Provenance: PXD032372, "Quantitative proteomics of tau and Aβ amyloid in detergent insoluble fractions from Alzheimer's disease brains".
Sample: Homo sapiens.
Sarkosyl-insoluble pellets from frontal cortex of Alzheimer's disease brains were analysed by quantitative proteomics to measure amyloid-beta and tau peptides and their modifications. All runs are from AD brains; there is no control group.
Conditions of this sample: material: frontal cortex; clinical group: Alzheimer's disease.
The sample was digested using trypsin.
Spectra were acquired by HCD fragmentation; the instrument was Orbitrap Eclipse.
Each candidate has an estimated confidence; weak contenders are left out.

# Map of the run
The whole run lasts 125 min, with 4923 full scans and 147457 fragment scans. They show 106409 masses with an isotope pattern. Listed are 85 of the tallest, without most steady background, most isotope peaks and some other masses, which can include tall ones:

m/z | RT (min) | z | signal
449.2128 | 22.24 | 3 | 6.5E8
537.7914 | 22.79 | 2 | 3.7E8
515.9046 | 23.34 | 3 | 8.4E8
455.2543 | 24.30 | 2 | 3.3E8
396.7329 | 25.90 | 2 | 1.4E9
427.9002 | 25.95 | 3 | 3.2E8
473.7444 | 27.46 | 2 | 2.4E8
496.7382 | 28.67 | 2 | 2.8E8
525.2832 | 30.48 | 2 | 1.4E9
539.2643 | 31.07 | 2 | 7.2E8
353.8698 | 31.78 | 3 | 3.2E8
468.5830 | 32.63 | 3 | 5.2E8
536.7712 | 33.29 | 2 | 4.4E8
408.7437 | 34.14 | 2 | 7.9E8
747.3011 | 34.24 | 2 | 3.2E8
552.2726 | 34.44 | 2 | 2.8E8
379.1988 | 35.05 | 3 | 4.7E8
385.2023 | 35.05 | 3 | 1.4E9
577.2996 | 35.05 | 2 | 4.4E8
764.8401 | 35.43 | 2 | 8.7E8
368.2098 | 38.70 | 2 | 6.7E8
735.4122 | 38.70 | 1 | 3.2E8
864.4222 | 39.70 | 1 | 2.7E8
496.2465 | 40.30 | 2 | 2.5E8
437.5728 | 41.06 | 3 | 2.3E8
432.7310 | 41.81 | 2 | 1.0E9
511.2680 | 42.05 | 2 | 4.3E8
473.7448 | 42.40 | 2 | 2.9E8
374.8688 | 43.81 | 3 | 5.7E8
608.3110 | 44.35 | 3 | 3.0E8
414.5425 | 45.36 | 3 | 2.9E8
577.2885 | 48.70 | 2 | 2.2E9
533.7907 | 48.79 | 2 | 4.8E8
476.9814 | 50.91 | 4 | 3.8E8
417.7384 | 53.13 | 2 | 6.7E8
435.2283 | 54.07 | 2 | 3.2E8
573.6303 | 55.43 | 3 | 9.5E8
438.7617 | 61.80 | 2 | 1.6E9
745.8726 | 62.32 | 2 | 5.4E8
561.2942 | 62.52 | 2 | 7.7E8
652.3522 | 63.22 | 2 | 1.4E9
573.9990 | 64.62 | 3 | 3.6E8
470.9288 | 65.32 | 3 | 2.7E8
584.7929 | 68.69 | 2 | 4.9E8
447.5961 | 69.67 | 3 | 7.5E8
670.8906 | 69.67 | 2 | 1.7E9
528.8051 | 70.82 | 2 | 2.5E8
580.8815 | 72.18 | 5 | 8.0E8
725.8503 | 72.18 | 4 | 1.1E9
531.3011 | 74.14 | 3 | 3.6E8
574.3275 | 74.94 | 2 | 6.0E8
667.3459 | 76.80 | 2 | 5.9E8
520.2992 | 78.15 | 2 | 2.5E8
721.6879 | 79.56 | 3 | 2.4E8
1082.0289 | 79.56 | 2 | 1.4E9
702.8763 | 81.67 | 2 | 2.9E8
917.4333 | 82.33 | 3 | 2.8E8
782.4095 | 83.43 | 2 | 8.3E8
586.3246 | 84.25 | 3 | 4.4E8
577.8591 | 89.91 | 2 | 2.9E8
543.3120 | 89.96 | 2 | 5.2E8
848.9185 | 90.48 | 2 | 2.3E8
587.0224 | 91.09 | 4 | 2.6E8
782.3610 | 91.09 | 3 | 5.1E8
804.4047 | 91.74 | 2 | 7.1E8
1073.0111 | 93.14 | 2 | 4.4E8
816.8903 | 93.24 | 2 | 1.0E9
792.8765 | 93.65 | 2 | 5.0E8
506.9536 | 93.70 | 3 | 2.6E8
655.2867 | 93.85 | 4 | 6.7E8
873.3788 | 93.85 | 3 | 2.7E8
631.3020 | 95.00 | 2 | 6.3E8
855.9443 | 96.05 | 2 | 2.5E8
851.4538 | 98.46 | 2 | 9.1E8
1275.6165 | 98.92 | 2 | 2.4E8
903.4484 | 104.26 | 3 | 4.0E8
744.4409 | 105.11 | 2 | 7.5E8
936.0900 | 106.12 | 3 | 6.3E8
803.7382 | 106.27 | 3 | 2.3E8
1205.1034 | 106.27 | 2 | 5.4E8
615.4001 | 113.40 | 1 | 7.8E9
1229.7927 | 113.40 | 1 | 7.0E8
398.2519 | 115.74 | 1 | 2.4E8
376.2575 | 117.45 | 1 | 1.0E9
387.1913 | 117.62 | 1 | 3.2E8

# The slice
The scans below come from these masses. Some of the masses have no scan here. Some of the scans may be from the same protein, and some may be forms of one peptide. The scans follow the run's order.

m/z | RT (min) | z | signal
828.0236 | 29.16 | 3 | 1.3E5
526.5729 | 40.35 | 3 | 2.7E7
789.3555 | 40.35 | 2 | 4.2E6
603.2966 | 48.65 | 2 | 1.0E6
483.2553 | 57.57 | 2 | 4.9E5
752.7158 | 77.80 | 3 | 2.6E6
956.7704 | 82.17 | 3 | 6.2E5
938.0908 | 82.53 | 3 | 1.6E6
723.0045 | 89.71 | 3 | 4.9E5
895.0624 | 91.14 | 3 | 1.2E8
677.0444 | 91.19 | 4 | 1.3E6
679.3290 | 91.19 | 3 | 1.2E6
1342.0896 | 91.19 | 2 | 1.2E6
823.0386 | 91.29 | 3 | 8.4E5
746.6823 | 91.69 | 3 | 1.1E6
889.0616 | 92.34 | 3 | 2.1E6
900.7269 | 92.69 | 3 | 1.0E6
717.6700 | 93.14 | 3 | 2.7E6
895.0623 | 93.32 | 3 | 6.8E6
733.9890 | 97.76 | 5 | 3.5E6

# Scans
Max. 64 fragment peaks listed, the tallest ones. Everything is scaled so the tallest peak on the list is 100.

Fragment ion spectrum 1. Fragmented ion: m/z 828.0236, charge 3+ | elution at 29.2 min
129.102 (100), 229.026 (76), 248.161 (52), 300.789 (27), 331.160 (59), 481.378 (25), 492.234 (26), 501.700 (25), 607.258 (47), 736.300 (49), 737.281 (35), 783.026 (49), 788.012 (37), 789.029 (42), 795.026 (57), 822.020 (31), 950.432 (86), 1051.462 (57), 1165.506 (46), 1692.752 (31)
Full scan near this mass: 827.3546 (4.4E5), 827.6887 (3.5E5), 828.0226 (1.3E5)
Possible sequences: unknown

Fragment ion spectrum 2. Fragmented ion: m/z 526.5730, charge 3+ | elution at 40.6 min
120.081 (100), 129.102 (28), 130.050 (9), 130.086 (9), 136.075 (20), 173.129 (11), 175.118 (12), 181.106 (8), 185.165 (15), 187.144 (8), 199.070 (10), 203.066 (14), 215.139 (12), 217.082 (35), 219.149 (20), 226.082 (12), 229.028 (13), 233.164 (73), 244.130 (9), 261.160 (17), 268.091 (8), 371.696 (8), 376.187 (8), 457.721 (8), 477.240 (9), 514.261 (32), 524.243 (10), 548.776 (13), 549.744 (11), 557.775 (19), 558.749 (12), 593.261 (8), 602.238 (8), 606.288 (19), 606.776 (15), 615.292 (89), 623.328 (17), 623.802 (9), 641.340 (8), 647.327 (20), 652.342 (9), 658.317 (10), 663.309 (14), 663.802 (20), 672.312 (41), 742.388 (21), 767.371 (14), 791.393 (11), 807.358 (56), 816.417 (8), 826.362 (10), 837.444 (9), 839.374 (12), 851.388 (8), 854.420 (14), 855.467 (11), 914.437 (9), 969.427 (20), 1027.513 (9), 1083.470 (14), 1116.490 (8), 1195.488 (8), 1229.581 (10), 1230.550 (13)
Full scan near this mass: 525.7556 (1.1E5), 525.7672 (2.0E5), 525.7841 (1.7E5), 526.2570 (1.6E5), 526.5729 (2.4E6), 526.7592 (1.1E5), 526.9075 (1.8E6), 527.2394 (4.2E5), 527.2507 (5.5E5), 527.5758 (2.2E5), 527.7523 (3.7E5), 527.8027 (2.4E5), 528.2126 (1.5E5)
Possible sequences: {"LFDKHTLGDSDNES": "near certain, 99%"}
From: Ferritin heavy chain (FTH1, P02794)
Peaks accounted for: 120.081 is F immonium, 187.144 is TL-CO internal, 203.066 is DS internal, 215.139 is TL internal, 217.082 is y2-H2O, 233.164 is a2, 244.130 is b4-NH3 2+, 261.160 is b2, 371.696 is b6 2+, 376.187 is b3, 514.261 is b9 2+, 548.776 is b10-H2O 2+, 557.775 is b10 2+, 593.261 is y11-NH3 2+, 606.288 is b11-H2O 2+, 606.776 is b11-NH3 2+, 615.292 is b11 2+, 623.328 is b5-H2O, 641.340 is b5, 663.309 is b12-H2O 2+, 663.802 is b12-NH3 2+, 672.312 is b12 2+, 742.388 is b6, 855.467 is b7, 1027.513 is b9, 1229.581 is b11

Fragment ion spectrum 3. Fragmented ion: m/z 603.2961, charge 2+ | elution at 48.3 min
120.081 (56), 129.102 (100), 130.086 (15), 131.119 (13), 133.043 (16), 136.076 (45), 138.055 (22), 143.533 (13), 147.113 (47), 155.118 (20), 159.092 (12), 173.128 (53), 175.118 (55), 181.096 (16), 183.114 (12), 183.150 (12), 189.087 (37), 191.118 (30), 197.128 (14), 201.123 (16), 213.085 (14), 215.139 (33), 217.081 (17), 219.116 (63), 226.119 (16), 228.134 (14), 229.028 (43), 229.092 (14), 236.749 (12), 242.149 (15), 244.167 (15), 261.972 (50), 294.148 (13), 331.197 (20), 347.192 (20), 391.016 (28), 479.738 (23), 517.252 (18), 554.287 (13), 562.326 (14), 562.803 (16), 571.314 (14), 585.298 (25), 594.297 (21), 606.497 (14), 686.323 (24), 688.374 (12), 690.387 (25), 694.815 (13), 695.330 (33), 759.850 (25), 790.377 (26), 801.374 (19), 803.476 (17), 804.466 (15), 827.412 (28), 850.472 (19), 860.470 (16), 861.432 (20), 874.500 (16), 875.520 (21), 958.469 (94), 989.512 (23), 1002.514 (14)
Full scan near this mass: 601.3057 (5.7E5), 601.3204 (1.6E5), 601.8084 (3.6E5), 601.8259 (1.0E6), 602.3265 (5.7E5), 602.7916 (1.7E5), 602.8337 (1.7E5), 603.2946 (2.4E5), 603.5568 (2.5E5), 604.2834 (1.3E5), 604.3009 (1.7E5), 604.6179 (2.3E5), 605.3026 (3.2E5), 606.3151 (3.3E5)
Possible sequences: {"SEETADLLAEK": "likely, 75%"}
From: Merlin (NF2, P35240), if the peptide is right
Peaks accounted for: 129.102 is y1-H2O, 130.086 is y1-NH3, 147.113 is y1, 189.087 is a2, 217.081 is b2, 347.192 is y3, 594.297 is parent-H2O 2+, 860.470 is y8, 989.512 is y9

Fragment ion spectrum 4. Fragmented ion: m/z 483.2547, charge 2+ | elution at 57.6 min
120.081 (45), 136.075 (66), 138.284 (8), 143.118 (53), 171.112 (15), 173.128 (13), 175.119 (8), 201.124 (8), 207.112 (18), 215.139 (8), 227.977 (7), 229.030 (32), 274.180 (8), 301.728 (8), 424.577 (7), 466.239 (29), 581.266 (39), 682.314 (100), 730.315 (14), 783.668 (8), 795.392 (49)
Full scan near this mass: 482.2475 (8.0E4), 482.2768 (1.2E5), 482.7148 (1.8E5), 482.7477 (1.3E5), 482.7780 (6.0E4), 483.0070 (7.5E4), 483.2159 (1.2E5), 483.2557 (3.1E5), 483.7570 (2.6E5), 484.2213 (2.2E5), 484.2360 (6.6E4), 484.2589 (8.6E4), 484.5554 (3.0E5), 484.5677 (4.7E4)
Possible sequences: {"GIITDSFGR": "very likely, 95%", "GILTDSFGR": "long shot, 5%"}
Leucine and isoleucine cannot be told apart here.
From: Cerebral cavernous malformations 2 protein (CCM2, Q9BSQ5) (or a close relative)
Peaks accounted for under the best match: 120.081 is F immonium, 143.118 is a2, 171.112 is b2, 175.119 is y1, 215.139 is IT internal, 466.239 is y4, 581.266 is y5, 682.314 is y6, 795.392 is y7

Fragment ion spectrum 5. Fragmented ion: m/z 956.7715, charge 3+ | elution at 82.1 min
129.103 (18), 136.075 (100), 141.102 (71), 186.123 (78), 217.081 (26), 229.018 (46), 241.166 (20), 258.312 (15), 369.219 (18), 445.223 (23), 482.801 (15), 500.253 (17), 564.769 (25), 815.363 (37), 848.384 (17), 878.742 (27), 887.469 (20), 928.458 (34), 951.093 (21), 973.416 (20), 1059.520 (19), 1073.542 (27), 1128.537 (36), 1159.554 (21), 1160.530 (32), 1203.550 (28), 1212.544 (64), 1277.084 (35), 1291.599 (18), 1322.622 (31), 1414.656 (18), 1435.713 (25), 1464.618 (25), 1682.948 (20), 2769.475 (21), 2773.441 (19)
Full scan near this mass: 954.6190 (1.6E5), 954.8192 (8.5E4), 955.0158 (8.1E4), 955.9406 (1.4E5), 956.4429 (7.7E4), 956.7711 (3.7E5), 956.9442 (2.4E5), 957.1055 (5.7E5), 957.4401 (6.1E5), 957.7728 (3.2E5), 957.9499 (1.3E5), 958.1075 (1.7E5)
Possible sequences: {"(+57.02)-KMGAPESGLAEYLFDKHTLGDSDNES": "long shot, 25%", "K(+57.02)MGAPESGLAEYLFDKHTLGDSDNES": "long shot, 15%"}
The peaks do not settle the modification site.
From: Ferritin heavy chain (FTH1, P02794), if the peptide is right
Peaks accounted for under the best match: 136.075 is Y immonium, 186.123 is b1, 217.081 is y2-H2O, 445.223 is b4, 500.253 is b10 2+, 564.769 is b11 2+, 815.363 is b8, 928.458 is b9, 951.093 is parent-NH3 3+, 1073.542 is b19 2+, 1128.537 is b11, 1159.554 is b21 2+, 1203.550 is y22-H2O 2+, 1212.544 is y22 2+, 1291.599 is b12, 1464.618 is y13

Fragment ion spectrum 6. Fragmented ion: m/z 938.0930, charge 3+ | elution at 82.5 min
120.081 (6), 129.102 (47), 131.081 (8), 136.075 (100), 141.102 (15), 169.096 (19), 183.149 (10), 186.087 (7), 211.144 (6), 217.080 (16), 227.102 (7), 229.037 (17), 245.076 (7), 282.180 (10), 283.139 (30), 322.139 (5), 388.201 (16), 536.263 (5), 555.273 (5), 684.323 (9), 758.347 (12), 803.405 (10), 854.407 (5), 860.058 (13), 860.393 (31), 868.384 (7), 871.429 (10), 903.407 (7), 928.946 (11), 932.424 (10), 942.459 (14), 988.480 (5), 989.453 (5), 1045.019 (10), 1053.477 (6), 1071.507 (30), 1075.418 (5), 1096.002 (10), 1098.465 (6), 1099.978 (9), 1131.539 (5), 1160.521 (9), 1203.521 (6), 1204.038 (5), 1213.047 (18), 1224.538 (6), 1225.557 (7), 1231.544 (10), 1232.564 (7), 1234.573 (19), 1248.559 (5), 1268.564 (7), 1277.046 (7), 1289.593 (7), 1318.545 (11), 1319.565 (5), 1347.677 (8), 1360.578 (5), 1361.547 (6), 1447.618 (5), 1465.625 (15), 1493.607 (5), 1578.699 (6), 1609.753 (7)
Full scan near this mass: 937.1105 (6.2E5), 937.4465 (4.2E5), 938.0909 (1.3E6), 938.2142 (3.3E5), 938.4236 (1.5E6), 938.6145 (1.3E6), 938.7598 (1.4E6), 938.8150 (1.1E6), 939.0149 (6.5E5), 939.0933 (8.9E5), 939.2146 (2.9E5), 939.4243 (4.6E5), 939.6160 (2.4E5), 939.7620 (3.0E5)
Possible sequences: {"KMGAPESGLAEYLFDKHTLGDSDN(+0.98)ES": "long shot, 35%"}
From: Ferritin heavy chain (FTH1, P02794), if the peptide is right
Peaks accounted for: 120.081 is F immonium, 136.075 is Y immonium, 141.102 is AP-CO internal, 169.096 is AP internal, 217.080 is y2-H2O, 227.102 is PE internal, 245.076 is N(+0.98)E internal, 388.201 is b4, 536.263 is b11 2+, 555.273 is PESGLA internal, 758.347 is b8, 854.407 is b9-NH3, 871.429 is b9, 928.946 is b17-H2O 2+, 932.424 is parent-NH3 3+, 942.459 is b10, 988.480 is b18 2+, 1045.019 is b19 2+, 1071.507 is b11, 1075.418 is y10, 1099.978 is y20 2+, 1203.521 is y11, 1204.038 is y22-H2O 2+, 1213.047 is y22 2+, 1234.573 is b12, 1248.559 is y23 2+, 1268.564 is y24-NH3 2+, 1277.046 is y24 2+, 1289.593 is b24 2+, 1318.545 is y12, 1347.677 is b13, 1447.618 is y13-H2O, 1465.625 is y13, 1578.699 is y14, 1609.753 is b15

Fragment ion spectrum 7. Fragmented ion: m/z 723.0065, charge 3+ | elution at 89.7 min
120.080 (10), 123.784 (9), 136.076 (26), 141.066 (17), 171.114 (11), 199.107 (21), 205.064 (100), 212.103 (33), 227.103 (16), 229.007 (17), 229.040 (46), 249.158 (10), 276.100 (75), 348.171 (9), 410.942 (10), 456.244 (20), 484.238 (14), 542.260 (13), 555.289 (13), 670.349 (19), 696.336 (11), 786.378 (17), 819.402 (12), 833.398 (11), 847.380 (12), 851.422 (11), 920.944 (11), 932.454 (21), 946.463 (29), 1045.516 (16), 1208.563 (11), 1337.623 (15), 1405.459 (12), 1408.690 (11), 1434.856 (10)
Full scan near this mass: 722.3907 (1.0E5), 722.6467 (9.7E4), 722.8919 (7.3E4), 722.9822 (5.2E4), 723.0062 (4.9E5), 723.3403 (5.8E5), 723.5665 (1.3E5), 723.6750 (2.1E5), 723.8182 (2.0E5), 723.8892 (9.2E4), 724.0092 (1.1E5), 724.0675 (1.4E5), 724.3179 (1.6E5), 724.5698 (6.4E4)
Possible sequences: {"M(+15.99)GAPESGLAEYLFDKHTLGD": "very likely, 90%"}
From: Ferritin heavy chain (FTH1, P02794)
Peaks accounted for: 120.080 is F immonium, 136.076 is Y immonium, 141.066 is b2-CH4SO, 171.114 is GL internal, 199.107 is PE-CO internal, 205.064 is b2, 212.103 is b3-CH4SO, 227.103 is PE internal, 276.100 is b3, 484.238 is PESGL internal, 542.260 is y5, 670.349 is y6, 696.336 is y12-NH3 2+, 833.398 is y15 2+, 932.454 is y8, 946.463 is y17 2+, 1045.516 is y9, 1337.623 is y11, 1408.690 is y12

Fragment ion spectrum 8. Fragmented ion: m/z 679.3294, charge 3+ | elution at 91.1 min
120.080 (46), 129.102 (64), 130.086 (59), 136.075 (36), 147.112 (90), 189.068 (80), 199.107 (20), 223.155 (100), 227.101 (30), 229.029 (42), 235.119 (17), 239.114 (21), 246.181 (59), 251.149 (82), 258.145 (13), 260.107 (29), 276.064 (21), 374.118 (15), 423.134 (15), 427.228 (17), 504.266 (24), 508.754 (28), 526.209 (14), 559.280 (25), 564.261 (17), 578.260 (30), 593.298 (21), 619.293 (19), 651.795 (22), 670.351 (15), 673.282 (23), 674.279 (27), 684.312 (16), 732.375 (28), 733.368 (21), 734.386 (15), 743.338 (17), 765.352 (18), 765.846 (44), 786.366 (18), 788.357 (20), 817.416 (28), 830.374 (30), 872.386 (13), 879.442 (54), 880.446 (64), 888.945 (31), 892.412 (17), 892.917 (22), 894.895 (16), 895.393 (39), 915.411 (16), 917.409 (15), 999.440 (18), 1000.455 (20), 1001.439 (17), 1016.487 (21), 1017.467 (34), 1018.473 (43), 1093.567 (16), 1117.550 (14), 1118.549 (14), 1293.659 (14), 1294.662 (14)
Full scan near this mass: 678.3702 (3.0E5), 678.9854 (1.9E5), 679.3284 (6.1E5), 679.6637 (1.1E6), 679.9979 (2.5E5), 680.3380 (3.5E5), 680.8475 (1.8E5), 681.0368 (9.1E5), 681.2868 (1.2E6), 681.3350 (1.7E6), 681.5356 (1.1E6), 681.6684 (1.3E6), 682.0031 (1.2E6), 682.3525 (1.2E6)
Possible sequences: {"MGAPESGLAEYLFDKHTLG": "very likely, 90%"}
From: Ferritin heavy chain (FTH1, P02794)
Peaks accounted for: 120.080 is F immonium, 136.075 is Y immonium, 189.068 is b2, 258.145 is SGL internal, 260.107 is b3, 427.228 is y4, 670.351 is y6, 732.375 is y13 2+, 743.338 is b8, 817.416 is y7, 888.945 is y16 2+, 1093.567 is y9, 1293.659 is y11, 1294.662 is y11 isotope

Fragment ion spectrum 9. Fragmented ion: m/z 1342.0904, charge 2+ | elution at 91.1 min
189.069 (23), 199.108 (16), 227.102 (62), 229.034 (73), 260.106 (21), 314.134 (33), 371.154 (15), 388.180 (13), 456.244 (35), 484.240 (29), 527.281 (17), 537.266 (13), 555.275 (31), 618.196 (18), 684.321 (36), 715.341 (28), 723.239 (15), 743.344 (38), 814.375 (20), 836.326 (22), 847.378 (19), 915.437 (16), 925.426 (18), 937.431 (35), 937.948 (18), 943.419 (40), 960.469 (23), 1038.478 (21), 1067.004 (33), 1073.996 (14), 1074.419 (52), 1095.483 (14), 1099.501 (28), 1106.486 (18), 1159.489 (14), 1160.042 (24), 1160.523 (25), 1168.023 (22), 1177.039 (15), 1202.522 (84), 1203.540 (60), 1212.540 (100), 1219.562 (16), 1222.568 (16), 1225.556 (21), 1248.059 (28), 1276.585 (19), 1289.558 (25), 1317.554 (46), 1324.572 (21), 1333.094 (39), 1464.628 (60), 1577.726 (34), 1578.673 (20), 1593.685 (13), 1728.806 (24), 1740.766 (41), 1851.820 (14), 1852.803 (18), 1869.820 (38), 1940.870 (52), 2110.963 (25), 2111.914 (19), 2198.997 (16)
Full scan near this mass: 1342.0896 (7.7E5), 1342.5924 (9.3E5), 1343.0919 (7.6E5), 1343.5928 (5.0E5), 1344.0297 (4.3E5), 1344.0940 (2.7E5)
Relative to scan 8, the neutral mass is about 647.20 Da heavier. The two peak together, so the shorter may have broken off the longer in the ion source. Shared peaks include that scan's b2, b3 and b8. Shifted by that mass: scan 8's y4 to 1074.419 (y10 here), y6 to 1317.554 (y12 here), y7 to 1464.628 (y13 here), y9 to 1740.766 (y15 here), y11 to 1940.870 (y17 here).
Possible sequences: {"MGAPESGLAEYLFDKHTLGDSDNES": "near certain, 99%"}
From: Ferritin heavy chain (FTH1, P02794)
Peaks accounted for: 189.069 is b2, 199.108 is PE-CO internal, 227.102 is PE internal, 260.106 is b3, 314.134 is PES internal, 371.154 is PESG internal, 484.240 is PESGL internal, 555.275 is PESGLA internal, 715.341 is a8, 723.239 is y7, 743.344 is b8, 814.375 is b9, 836.326 is y8, 915.437 is b17-H2O 2+, 925.426 is b10-H2O, 943.419 is b10, 1067.004 is b20 2+, 1074.419 is y10, 1099.501 is y20 2+, 1106.486 is b11, 1168.023 is b22 2+, 1202.522 is y11, 1203.540 is y22-H2O 2+, 1212.540 is y22 2+, 1219.562 is b12, 1248.059 is y23 2+, 1276.585 is y24 2+, 1289.558 is b24 2+, 1317.554 is y12, 1333.094 is parent-H2O 2+, 1464.628 is y13, 1577.726 is y14, 1728.806 is b16-H2O, 1740.766 is y15, 1851.820 is y16-H2O, 1852.803 is y16-NH3, 1869.820 is y16, 1940.870 is y17, 2110.963 is y19

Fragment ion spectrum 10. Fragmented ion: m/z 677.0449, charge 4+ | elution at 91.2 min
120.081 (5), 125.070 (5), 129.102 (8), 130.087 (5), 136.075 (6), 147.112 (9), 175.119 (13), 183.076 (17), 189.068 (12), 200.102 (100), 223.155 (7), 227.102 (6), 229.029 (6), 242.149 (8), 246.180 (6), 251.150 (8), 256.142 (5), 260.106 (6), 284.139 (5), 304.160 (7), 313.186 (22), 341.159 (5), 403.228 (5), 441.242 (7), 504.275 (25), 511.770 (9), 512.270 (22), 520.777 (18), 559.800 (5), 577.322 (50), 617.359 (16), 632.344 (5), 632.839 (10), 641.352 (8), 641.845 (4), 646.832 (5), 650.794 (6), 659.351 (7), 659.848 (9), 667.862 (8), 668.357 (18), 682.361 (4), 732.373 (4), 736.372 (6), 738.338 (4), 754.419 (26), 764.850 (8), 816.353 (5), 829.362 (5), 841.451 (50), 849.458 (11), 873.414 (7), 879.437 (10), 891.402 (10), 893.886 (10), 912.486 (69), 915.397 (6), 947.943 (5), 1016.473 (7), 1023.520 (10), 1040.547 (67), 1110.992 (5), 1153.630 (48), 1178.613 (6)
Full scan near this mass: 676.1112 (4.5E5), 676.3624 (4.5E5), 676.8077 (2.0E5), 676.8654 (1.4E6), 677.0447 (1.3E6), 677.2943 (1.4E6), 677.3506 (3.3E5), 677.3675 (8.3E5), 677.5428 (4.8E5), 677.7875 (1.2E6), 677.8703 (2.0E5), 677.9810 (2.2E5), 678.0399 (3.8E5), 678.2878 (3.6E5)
Possible sequences: no confident match

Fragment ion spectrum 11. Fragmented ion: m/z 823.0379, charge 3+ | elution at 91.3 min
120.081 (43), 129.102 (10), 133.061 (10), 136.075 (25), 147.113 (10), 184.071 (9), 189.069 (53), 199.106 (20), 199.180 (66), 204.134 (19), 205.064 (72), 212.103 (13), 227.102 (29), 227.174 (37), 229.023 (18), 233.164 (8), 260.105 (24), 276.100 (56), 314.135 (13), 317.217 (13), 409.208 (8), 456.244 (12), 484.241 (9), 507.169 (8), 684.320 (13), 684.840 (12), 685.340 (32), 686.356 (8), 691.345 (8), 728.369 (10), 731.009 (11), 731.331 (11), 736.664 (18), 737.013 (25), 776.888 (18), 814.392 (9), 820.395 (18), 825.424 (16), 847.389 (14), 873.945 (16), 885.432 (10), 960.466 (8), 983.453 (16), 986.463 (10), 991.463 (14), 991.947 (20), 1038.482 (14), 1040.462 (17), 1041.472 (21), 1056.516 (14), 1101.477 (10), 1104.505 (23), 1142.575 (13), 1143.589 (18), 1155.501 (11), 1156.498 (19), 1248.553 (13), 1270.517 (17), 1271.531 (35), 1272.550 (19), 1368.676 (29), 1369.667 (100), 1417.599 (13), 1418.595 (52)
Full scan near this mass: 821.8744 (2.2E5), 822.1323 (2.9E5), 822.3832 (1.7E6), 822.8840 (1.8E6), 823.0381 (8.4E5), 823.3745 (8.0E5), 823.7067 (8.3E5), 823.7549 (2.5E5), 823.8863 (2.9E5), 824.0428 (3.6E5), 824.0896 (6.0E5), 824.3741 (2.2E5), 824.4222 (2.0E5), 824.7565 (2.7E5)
Compared with scan 9, the neutral mass is about 216.07 Da lighter. Recurring here: that scan's b2, b3 and b9. Shifted by that mass, divided by the ion's charge: scan 9's y7 to 507.169 (y5 here), y11 to 986.463 (y9 here), y12 to 1101.477 (y10 here), y13 to 1248.553 (y11 here), y20 2+ to 991.463 (y18 2+ here).
Possible sequences: {"MGAPESGLAEYLFDKHTLGDSDN": "very likely, 90%"}
From: Ferritin heavy chain (FTH1, P02794)
Peaks accounted for: 120.081 is F immonium, 133.061 is y1, 136.075 is Y immonium, 189.069 is b2, 260.105 is b3, 507.169 is y5, 814.392 is b9, 986.463 is y9, 991.463 is y18 2+, 1101.477 is y10, 1104.505 is y20 2+, 1248.553 is y11

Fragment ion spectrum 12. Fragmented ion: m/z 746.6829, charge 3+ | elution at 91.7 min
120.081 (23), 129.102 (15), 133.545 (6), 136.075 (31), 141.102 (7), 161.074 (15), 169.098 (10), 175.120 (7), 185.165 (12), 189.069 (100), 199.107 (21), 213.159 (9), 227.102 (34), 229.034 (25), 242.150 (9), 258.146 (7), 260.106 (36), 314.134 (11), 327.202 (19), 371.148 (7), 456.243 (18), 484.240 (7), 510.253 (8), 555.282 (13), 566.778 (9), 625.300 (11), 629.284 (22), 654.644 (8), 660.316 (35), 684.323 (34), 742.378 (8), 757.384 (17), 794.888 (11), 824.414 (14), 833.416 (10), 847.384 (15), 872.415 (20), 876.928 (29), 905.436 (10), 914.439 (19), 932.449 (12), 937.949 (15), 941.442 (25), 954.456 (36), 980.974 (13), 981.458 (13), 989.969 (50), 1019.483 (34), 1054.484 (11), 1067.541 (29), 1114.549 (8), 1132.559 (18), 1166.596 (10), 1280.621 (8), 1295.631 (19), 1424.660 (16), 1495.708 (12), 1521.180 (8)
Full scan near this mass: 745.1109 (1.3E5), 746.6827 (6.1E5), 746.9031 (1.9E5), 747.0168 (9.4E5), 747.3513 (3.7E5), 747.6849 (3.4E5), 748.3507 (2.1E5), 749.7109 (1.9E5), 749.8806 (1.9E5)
Against scan 8, this peptide measures about 202.06 Da heavier. Shared peaks include scan 8's b2 and b3. Shifted by that mass: that scan's y4 to 629.284 (y6 here), y6 to 872.415 (y8 here), y7 to 1019.483 (y9 here), y9 to 1295.631 (y11 here), y11 to 1495.708 (y13 here).
Possible sequences: {"MGAPESGLAEYLFDKHTLGDS": "near certain, 99%"}
From: Ferritin heavy chain (FTH1, P02794)
Peaks accounted for: 120.081 is F immonium, 136.075 is Y immonium, 141.102 is AP-CO internal, 161.074 is a2, 169.098 is AP internal, 189.069 is b2, 199.107 is PE-CO internal, 227.102 is PE internal, 242.150 is GLA internal, 258.146 is SGL internal, 260.106 is b3, 314.134 is PES internal, 484.240 is PESGL internal, 510.253 is y9 2+, 566.778 is y10 2+, 629.284 is y6, 660.316 is y18 3+, 757.384 is y7, 824.414 is y15-H2O 2+, 833.416 is y15 2+, 872.415 is y8, 876.928 is y16 2+, 932.449 is y17-H2O 2+, 941.442 is y17 2+, 980.974 is b18 2+, 981.458 is y18-NH3 2+, 989.969 is y18 2+, 1019.483 is y9, 1114.549 is y10-H2O, 1132.559 is y10, 1295.631 is y11, 1424.660 is y12, 1495.708 is y13

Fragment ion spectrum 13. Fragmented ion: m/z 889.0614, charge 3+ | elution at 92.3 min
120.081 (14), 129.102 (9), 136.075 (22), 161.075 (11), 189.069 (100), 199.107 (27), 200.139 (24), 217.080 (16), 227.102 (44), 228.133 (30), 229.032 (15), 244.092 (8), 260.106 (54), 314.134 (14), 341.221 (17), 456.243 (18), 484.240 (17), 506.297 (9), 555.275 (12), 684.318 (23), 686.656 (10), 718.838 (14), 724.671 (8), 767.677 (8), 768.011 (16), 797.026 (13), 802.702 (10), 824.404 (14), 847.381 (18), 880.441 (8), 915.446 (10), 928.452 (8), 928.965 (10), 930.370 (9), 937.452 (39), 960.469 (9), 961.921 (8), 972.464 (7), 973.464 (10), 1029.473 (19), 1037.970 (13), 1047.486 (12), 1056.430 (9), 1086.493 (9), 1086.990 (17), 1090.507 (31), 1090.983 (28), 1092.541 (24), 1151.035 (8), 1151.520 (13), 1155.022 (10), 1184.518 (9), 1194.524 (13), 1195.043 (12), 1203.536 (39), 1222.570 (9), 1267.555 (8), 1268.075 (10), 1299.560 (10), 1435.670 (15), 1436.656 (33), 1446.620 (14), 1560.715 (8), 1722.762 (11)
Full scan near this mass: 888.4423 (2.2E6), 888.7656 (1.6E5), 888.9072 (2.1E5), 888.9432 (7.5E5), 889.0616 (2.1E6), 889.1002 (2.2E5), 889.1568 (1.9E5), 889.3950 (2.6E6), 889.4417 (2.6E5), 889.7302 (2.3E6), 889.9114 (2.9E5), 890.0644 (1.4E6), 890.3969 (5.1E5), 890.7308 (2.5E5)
Possible sequences: {"MGAPESGLAEYLFDKHT(-18.01)LGDSDNES": "long shot, 15%", "MGAPESGLAEYLFDKHTLGD(-18.01)SDNES": "long shot, 5%", "MGAPESGLAEYLFDKHTLGDSD(-18.01)NES": "long shot, 5%", "MGAPESGLAEYLFDKHTLGDS(-18.01)DNES": "long shot, 5%"}
The peaks do not settle the modification site.
From: Ferritin heavy chain (FTH1, P02794), if the peptide is right
Peaks accounted for under the best match: 120.081 is F immonium, 136.075 is Y immonium, 161.075 is a2, 189.069 is b2, 217.080 is y2-H2O, 260.106 is b3, 314.134 is PES internal, 484.240 is PESGL internal, 555.275 is PESGLA internal, 915.446 is b17 2+, 961.921 is y17 2+, 1037.970 is y19-H2O 2+, 1056.430 is y10, 1090.507 is y20 2+, 1155.022 is y21 2+, 1184.518 is y11, 1194.524 is y22-H2O 2+, 1195.043 is y22-NH3 2+, 1203.536 is y22 2+, 1267.555 is y24 2+, 1299.560 is y12, 1446.620 is y13, 1722.762 is y15

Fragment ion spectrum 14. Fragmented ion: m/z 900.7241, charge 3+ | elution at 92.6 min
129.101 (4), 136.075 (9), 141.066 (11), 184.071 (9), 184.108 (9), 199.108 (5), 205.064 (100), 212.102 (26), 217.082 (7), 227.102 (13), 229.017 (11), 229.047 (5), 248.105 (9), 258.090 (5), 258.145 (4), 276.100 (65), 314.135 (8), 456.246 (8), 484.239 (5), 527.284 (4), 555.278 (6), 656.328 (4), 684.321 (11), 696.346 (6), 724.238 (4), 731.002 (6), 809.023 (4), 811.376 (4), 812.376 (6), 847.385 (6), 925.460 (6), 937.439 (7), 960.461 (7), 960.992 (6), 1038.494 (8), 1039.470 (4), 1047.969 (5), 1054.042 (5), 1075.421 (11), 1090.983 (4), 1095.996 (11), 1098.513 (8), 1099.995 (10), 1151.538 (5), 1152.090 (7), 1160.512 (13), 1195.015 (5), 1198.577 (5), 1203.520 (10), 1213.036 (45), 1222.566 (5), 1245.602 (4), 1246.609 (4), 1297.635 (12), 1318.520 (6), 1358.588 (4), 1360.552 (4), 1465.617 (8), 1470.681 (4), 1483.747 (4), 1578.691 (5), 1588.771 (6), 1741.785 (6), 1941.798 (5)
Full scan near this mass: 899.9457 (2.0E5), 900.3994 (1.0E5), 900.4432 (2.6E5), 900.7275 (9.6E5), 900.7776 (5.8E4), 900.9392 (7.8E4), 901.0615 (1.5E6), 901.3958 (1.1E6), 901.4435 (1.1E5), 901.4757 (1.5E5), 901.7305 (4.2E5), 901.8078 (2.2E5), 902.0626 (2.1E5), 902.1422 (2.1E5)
Compared with scan 7, the neutral mass is about 533.15 Da heavier. The peaks in common include that scan's b2 and b3. Moved by the same mass, divided by the ion's charge: that scan's y5 to 1075.421 (y10 here), y6 to 1203.520 (y11 here), y8 to 1465.617 (y13 here), y9 to 1578.691 (y14 here), y15 2+ to 1099.995 (y20 2+ here).
Possible sequences: {"M(+15.99)GAPESGLAEYLFDKHTLGDSDN(+0.98)ES": "likely, 80%"}
From: Ferritin heavy chain (FTH1, P02794), if the peptide is right
Peaks accounted for: 136.075 is Y immonium, 141.066 is b2-CH4SO, 199.108 is PE-CO internal, 205.064 is b2, 212.102 is b3-CH4SO, 217.082 is y2-H2O, 227.102 is PE internal, 248.105 is a3, 258.090 is b3-H2O, 258.145 is SGL internal, 276.100 is b3, 314.135 is PES internal, 484.239 is PESGL internal, 555.278 is PESGLA internal, 724.238 is y7, 812.376 is b9-H2O, 1047.969 is y19-NH3 2+, 1075.421 is y10, 1090.983 is y20-H2O 2+, 1099.995 is y20 2+, 1203.520 is y11, 1213.036 is y22 2+, 1318.520 is y12, 1465.617 is y13, 1578.691 is y14, 1741.785 is y15, 1941.798 is y17

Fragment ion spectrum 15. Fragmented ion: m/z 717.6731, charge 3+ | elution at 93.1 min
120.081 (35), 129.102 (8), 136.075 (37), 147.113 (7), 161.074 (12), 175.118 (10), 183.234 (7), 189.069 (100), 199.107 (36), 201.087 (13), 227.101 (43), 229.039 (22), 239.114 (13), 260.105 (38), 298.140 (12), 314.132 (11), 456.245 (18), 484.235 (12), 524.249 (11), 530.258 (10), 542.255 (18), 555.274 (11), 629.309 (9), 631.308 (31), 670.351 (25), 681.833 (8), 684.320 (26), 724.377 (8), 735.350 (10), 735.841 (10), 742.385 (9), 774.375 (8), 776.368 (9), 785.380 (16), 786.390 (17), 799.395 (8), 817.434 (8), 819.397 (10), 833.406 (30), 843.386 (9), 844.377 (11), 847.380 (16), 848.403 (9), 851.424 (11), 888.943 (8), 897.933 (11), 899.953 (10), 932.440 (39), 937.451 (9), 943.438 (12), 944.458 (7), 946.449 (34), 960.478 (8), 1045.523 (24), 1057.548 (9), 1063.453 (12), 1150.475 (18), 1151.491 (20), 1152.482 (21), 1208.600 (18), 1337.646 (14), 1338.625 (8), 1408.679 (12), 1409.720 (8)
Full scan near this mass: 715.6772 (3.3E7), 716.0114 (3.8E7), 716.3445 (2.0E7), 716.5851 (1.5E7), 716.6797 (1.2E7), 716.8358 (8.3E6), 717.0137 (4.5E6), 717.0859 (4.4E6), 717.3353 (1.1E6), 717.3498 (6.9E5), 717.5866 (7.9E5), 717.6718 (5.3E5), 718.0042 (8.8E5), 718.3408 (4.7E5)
Compared with scan 7, the neutral mass is about 16.00 Da lighter. The peaks in common include that scan's y5, y6, y8, y9, y11, y12, y15 2+ and y17 2+. Moved by the same mass: that scan's b2 to 189.069, b3 to 260.105.
Possible sequences: {"MGAPESGLAEYLFDKHTLGD": "near certain, 99%"}
From: Ferritin heavy chain (FTH1, P02794)
Peaks accounted for: 120.081 is F immonium, 136.075 is Y immonium, 161.074 is a2, 189.069 is b2, 199.107 is PE-CO internal, 201.087 is AE internal, 227.101 is PE internal, 239.114 is HT internal, 260.105 is b3, 298.140 is APE internal, 314.132 is PES internal, 524.249 is y5-H2O, 542.255 is y5, 555.274 is PESGLA internal, 631.308 is y17 3+, 670.351 is y6, 785.380 is y7, 833.406 is y15 2+, 888.943 is y16-H2O 2+, 897.933 is y16 2+, 932.440 is y8, 937.451 is y17-H2O 2+, 943.438 is b10, 946.449 is y17 2+, 1045.523 is y9, 1208.600 is y10, 1337.646 is y11, 1408.679 is y12

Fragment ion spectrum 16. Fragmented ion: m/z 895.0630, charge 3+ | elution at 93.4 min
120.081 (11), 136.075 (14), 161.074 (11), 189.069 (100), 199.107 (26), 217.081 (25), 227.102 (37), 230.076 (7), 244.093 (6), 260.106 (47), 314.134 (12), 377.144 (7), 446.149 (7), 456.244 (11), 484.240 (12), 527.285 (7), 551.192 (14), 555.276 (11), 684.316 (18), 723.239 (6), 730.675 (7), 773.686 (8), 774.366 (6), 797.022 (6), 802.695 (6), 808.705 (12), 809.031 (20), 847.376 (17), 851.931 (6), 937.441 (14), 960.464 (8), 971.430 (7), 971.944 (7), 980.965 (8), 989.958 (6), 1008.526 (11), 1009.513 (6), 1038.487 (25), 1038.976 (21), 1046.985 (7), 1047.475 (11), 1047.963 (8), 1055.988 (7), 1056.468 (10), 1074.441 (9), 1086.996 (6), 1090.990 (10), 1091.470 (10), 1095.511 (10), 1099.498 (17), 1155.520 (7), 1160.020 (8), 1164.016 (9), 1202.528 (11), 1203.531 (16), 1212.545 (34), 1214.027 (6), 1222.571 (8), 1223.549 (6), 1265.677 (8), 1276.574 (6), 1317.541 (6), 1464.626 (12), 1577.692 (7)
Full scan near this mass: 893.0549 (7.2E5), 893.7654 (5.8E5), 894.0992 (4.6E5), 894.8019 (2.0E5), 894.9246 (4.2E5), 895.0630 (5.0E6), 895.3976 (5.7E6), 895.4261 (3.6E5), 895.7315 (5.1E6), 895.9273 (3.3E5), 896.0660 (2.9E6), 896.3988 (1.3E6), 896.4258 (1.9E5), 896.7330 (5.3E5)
The same neutral mass as scan 9, at another charge, but 2 min later. The peaks in common include that scan's y10, y11, y12, y13, y14, y20 2+, y22 2+ and y24 2+.
Possible sequences: {"MGAPESGLAEYLFDKHTLGDSDNES": "near certain, 99%"}
From: Ferritin heavy chain (FTH1, P02794)
Peaks accounted for: 120.081 is F immonium, 136.075 is Y immonium, 161.074 is a2, 189.069 is b2, 199.107 is PE-CO internal, 217.081 is y2-H2O, 227.102 is PE internal, 230.076 is DN internal, 244.093 is NE internal, 260.106 is b3, 314.134 is PES internal, 446.149 is y4-H2O, 484.240 is PESGL internal, 551.192 is y5, 555.276 is PESGLA internal, 723.239 is y7, 980.965 is b18 2+, 1046.985 is y19-H2O 2+, 1047.475 is y19-NH3 2+, 1055.988 is y19 2+, 1074.441 is y10, 1090.990 is y20-NH3 2+, 1099.498 is y20 2+, 1155.520 is y21-NH3 2+, 1164.016 is y21 2+, 1202.528 is y11, 1203.531 is y22-H2O 2+, 1212.545 is y22 2+, 1276.574 is y24 2+, 1317.541 is y12, 1464.626 is y13, 1577.692 is y14

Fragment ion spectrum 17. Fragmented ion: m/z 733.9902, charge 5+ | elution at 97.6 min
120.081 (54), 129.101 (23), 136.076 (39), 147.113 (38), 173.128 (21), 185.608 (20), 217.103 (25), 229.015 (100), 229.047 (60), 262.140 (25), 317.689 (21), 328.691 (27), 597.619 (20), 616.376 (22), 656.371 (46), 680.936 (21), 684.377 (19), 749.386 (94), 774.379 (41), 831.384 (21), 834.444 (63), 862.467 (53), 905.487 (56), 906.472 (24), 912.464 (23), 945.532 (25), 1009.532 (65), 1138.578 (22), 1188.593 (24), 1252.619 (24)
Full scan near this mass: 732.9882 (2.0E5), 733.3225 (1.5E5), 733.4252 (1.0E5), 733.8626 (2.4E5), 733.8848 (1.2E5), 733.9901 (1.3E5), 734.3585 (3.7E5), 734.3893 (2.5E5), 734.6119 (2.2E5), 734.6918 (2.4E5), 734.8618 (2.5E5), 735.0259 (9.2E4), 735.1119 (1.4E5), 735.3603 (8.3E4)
Possible sequences: no peptide assigned

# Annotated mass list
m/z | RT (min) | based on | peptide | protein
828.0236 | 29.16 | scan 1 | no label | -
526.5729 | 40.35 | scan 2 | LFDKHTLGDSDNES | FTH1
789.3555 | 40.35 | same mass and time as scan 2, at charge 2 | LFDKHTLGDSDNES | FTH1
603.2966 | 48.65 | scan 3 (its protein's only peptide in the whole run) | SEETADLLAEK (uncertain) | NF2, if the peptide is right (rests on one peptide)
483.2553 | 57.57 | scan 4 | GIITDSFGR | CCM2 (or a close relative)
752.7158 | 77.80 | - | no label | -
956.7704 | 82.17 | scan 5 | (+57.02)-KMGAPESGLAEYLFDKHTLGDSDNES (only a guess) | FTH1, if the peptide is right
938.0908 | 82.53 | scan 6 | KMGAPESGLAEYLFDKHTLGDSDN(+0.98)ES (only a guess) | FTH1, if the peptide is right
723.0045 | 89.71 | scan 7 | M(+15.99)GAPESGLAEYLFDKHTLGD | FTH1
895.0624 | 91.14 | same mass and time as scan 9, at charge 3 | MGAPESGLAEYLFDKHTLGDSDNES | FTH1
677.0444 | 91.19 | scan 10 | no label | -
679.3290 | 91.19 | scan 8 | MGAPESGLAEYLFDKHTLG | FTH1
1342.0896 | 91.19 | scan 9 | MGAPESGLAEYLFDKHTLGDSDNES | FTH1
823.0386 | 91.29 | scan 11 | MGAPESGLAEYLFDKHTLGDSDN | FTH1
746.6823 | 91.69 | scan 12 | MGAPESGLAEYLFDKHTLGDS | FTH1
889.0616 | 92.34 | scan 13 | MGAPESGLAEYLFDKHT(-18.01)LGDSDNES (only a guess) | FTH1, if the peptide is right
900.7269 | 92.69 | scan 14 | M(+15.99)GAPESGLAEYLFDKHTLGDSDN(+0.98)ES (uncertain) | FTH1, if the peptide is right
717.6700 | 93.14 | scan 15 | MGAPESGLAEYLFDKHTLGD | FTH1
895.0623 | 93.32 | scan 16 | MGAPESGLAEYLFDKHTLGDSDNES | FTH1
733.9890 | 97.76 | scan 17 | no label | -

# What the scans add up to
- Scans 2, 7, 8, 9, 11, 12, 15 and 16: 6 peptides of Ferritin heavy chain (FTH1, P02794). These scans cover residues 159-183 of its 183 residues. Scans 5, 6, 13 and 14 may belong here too.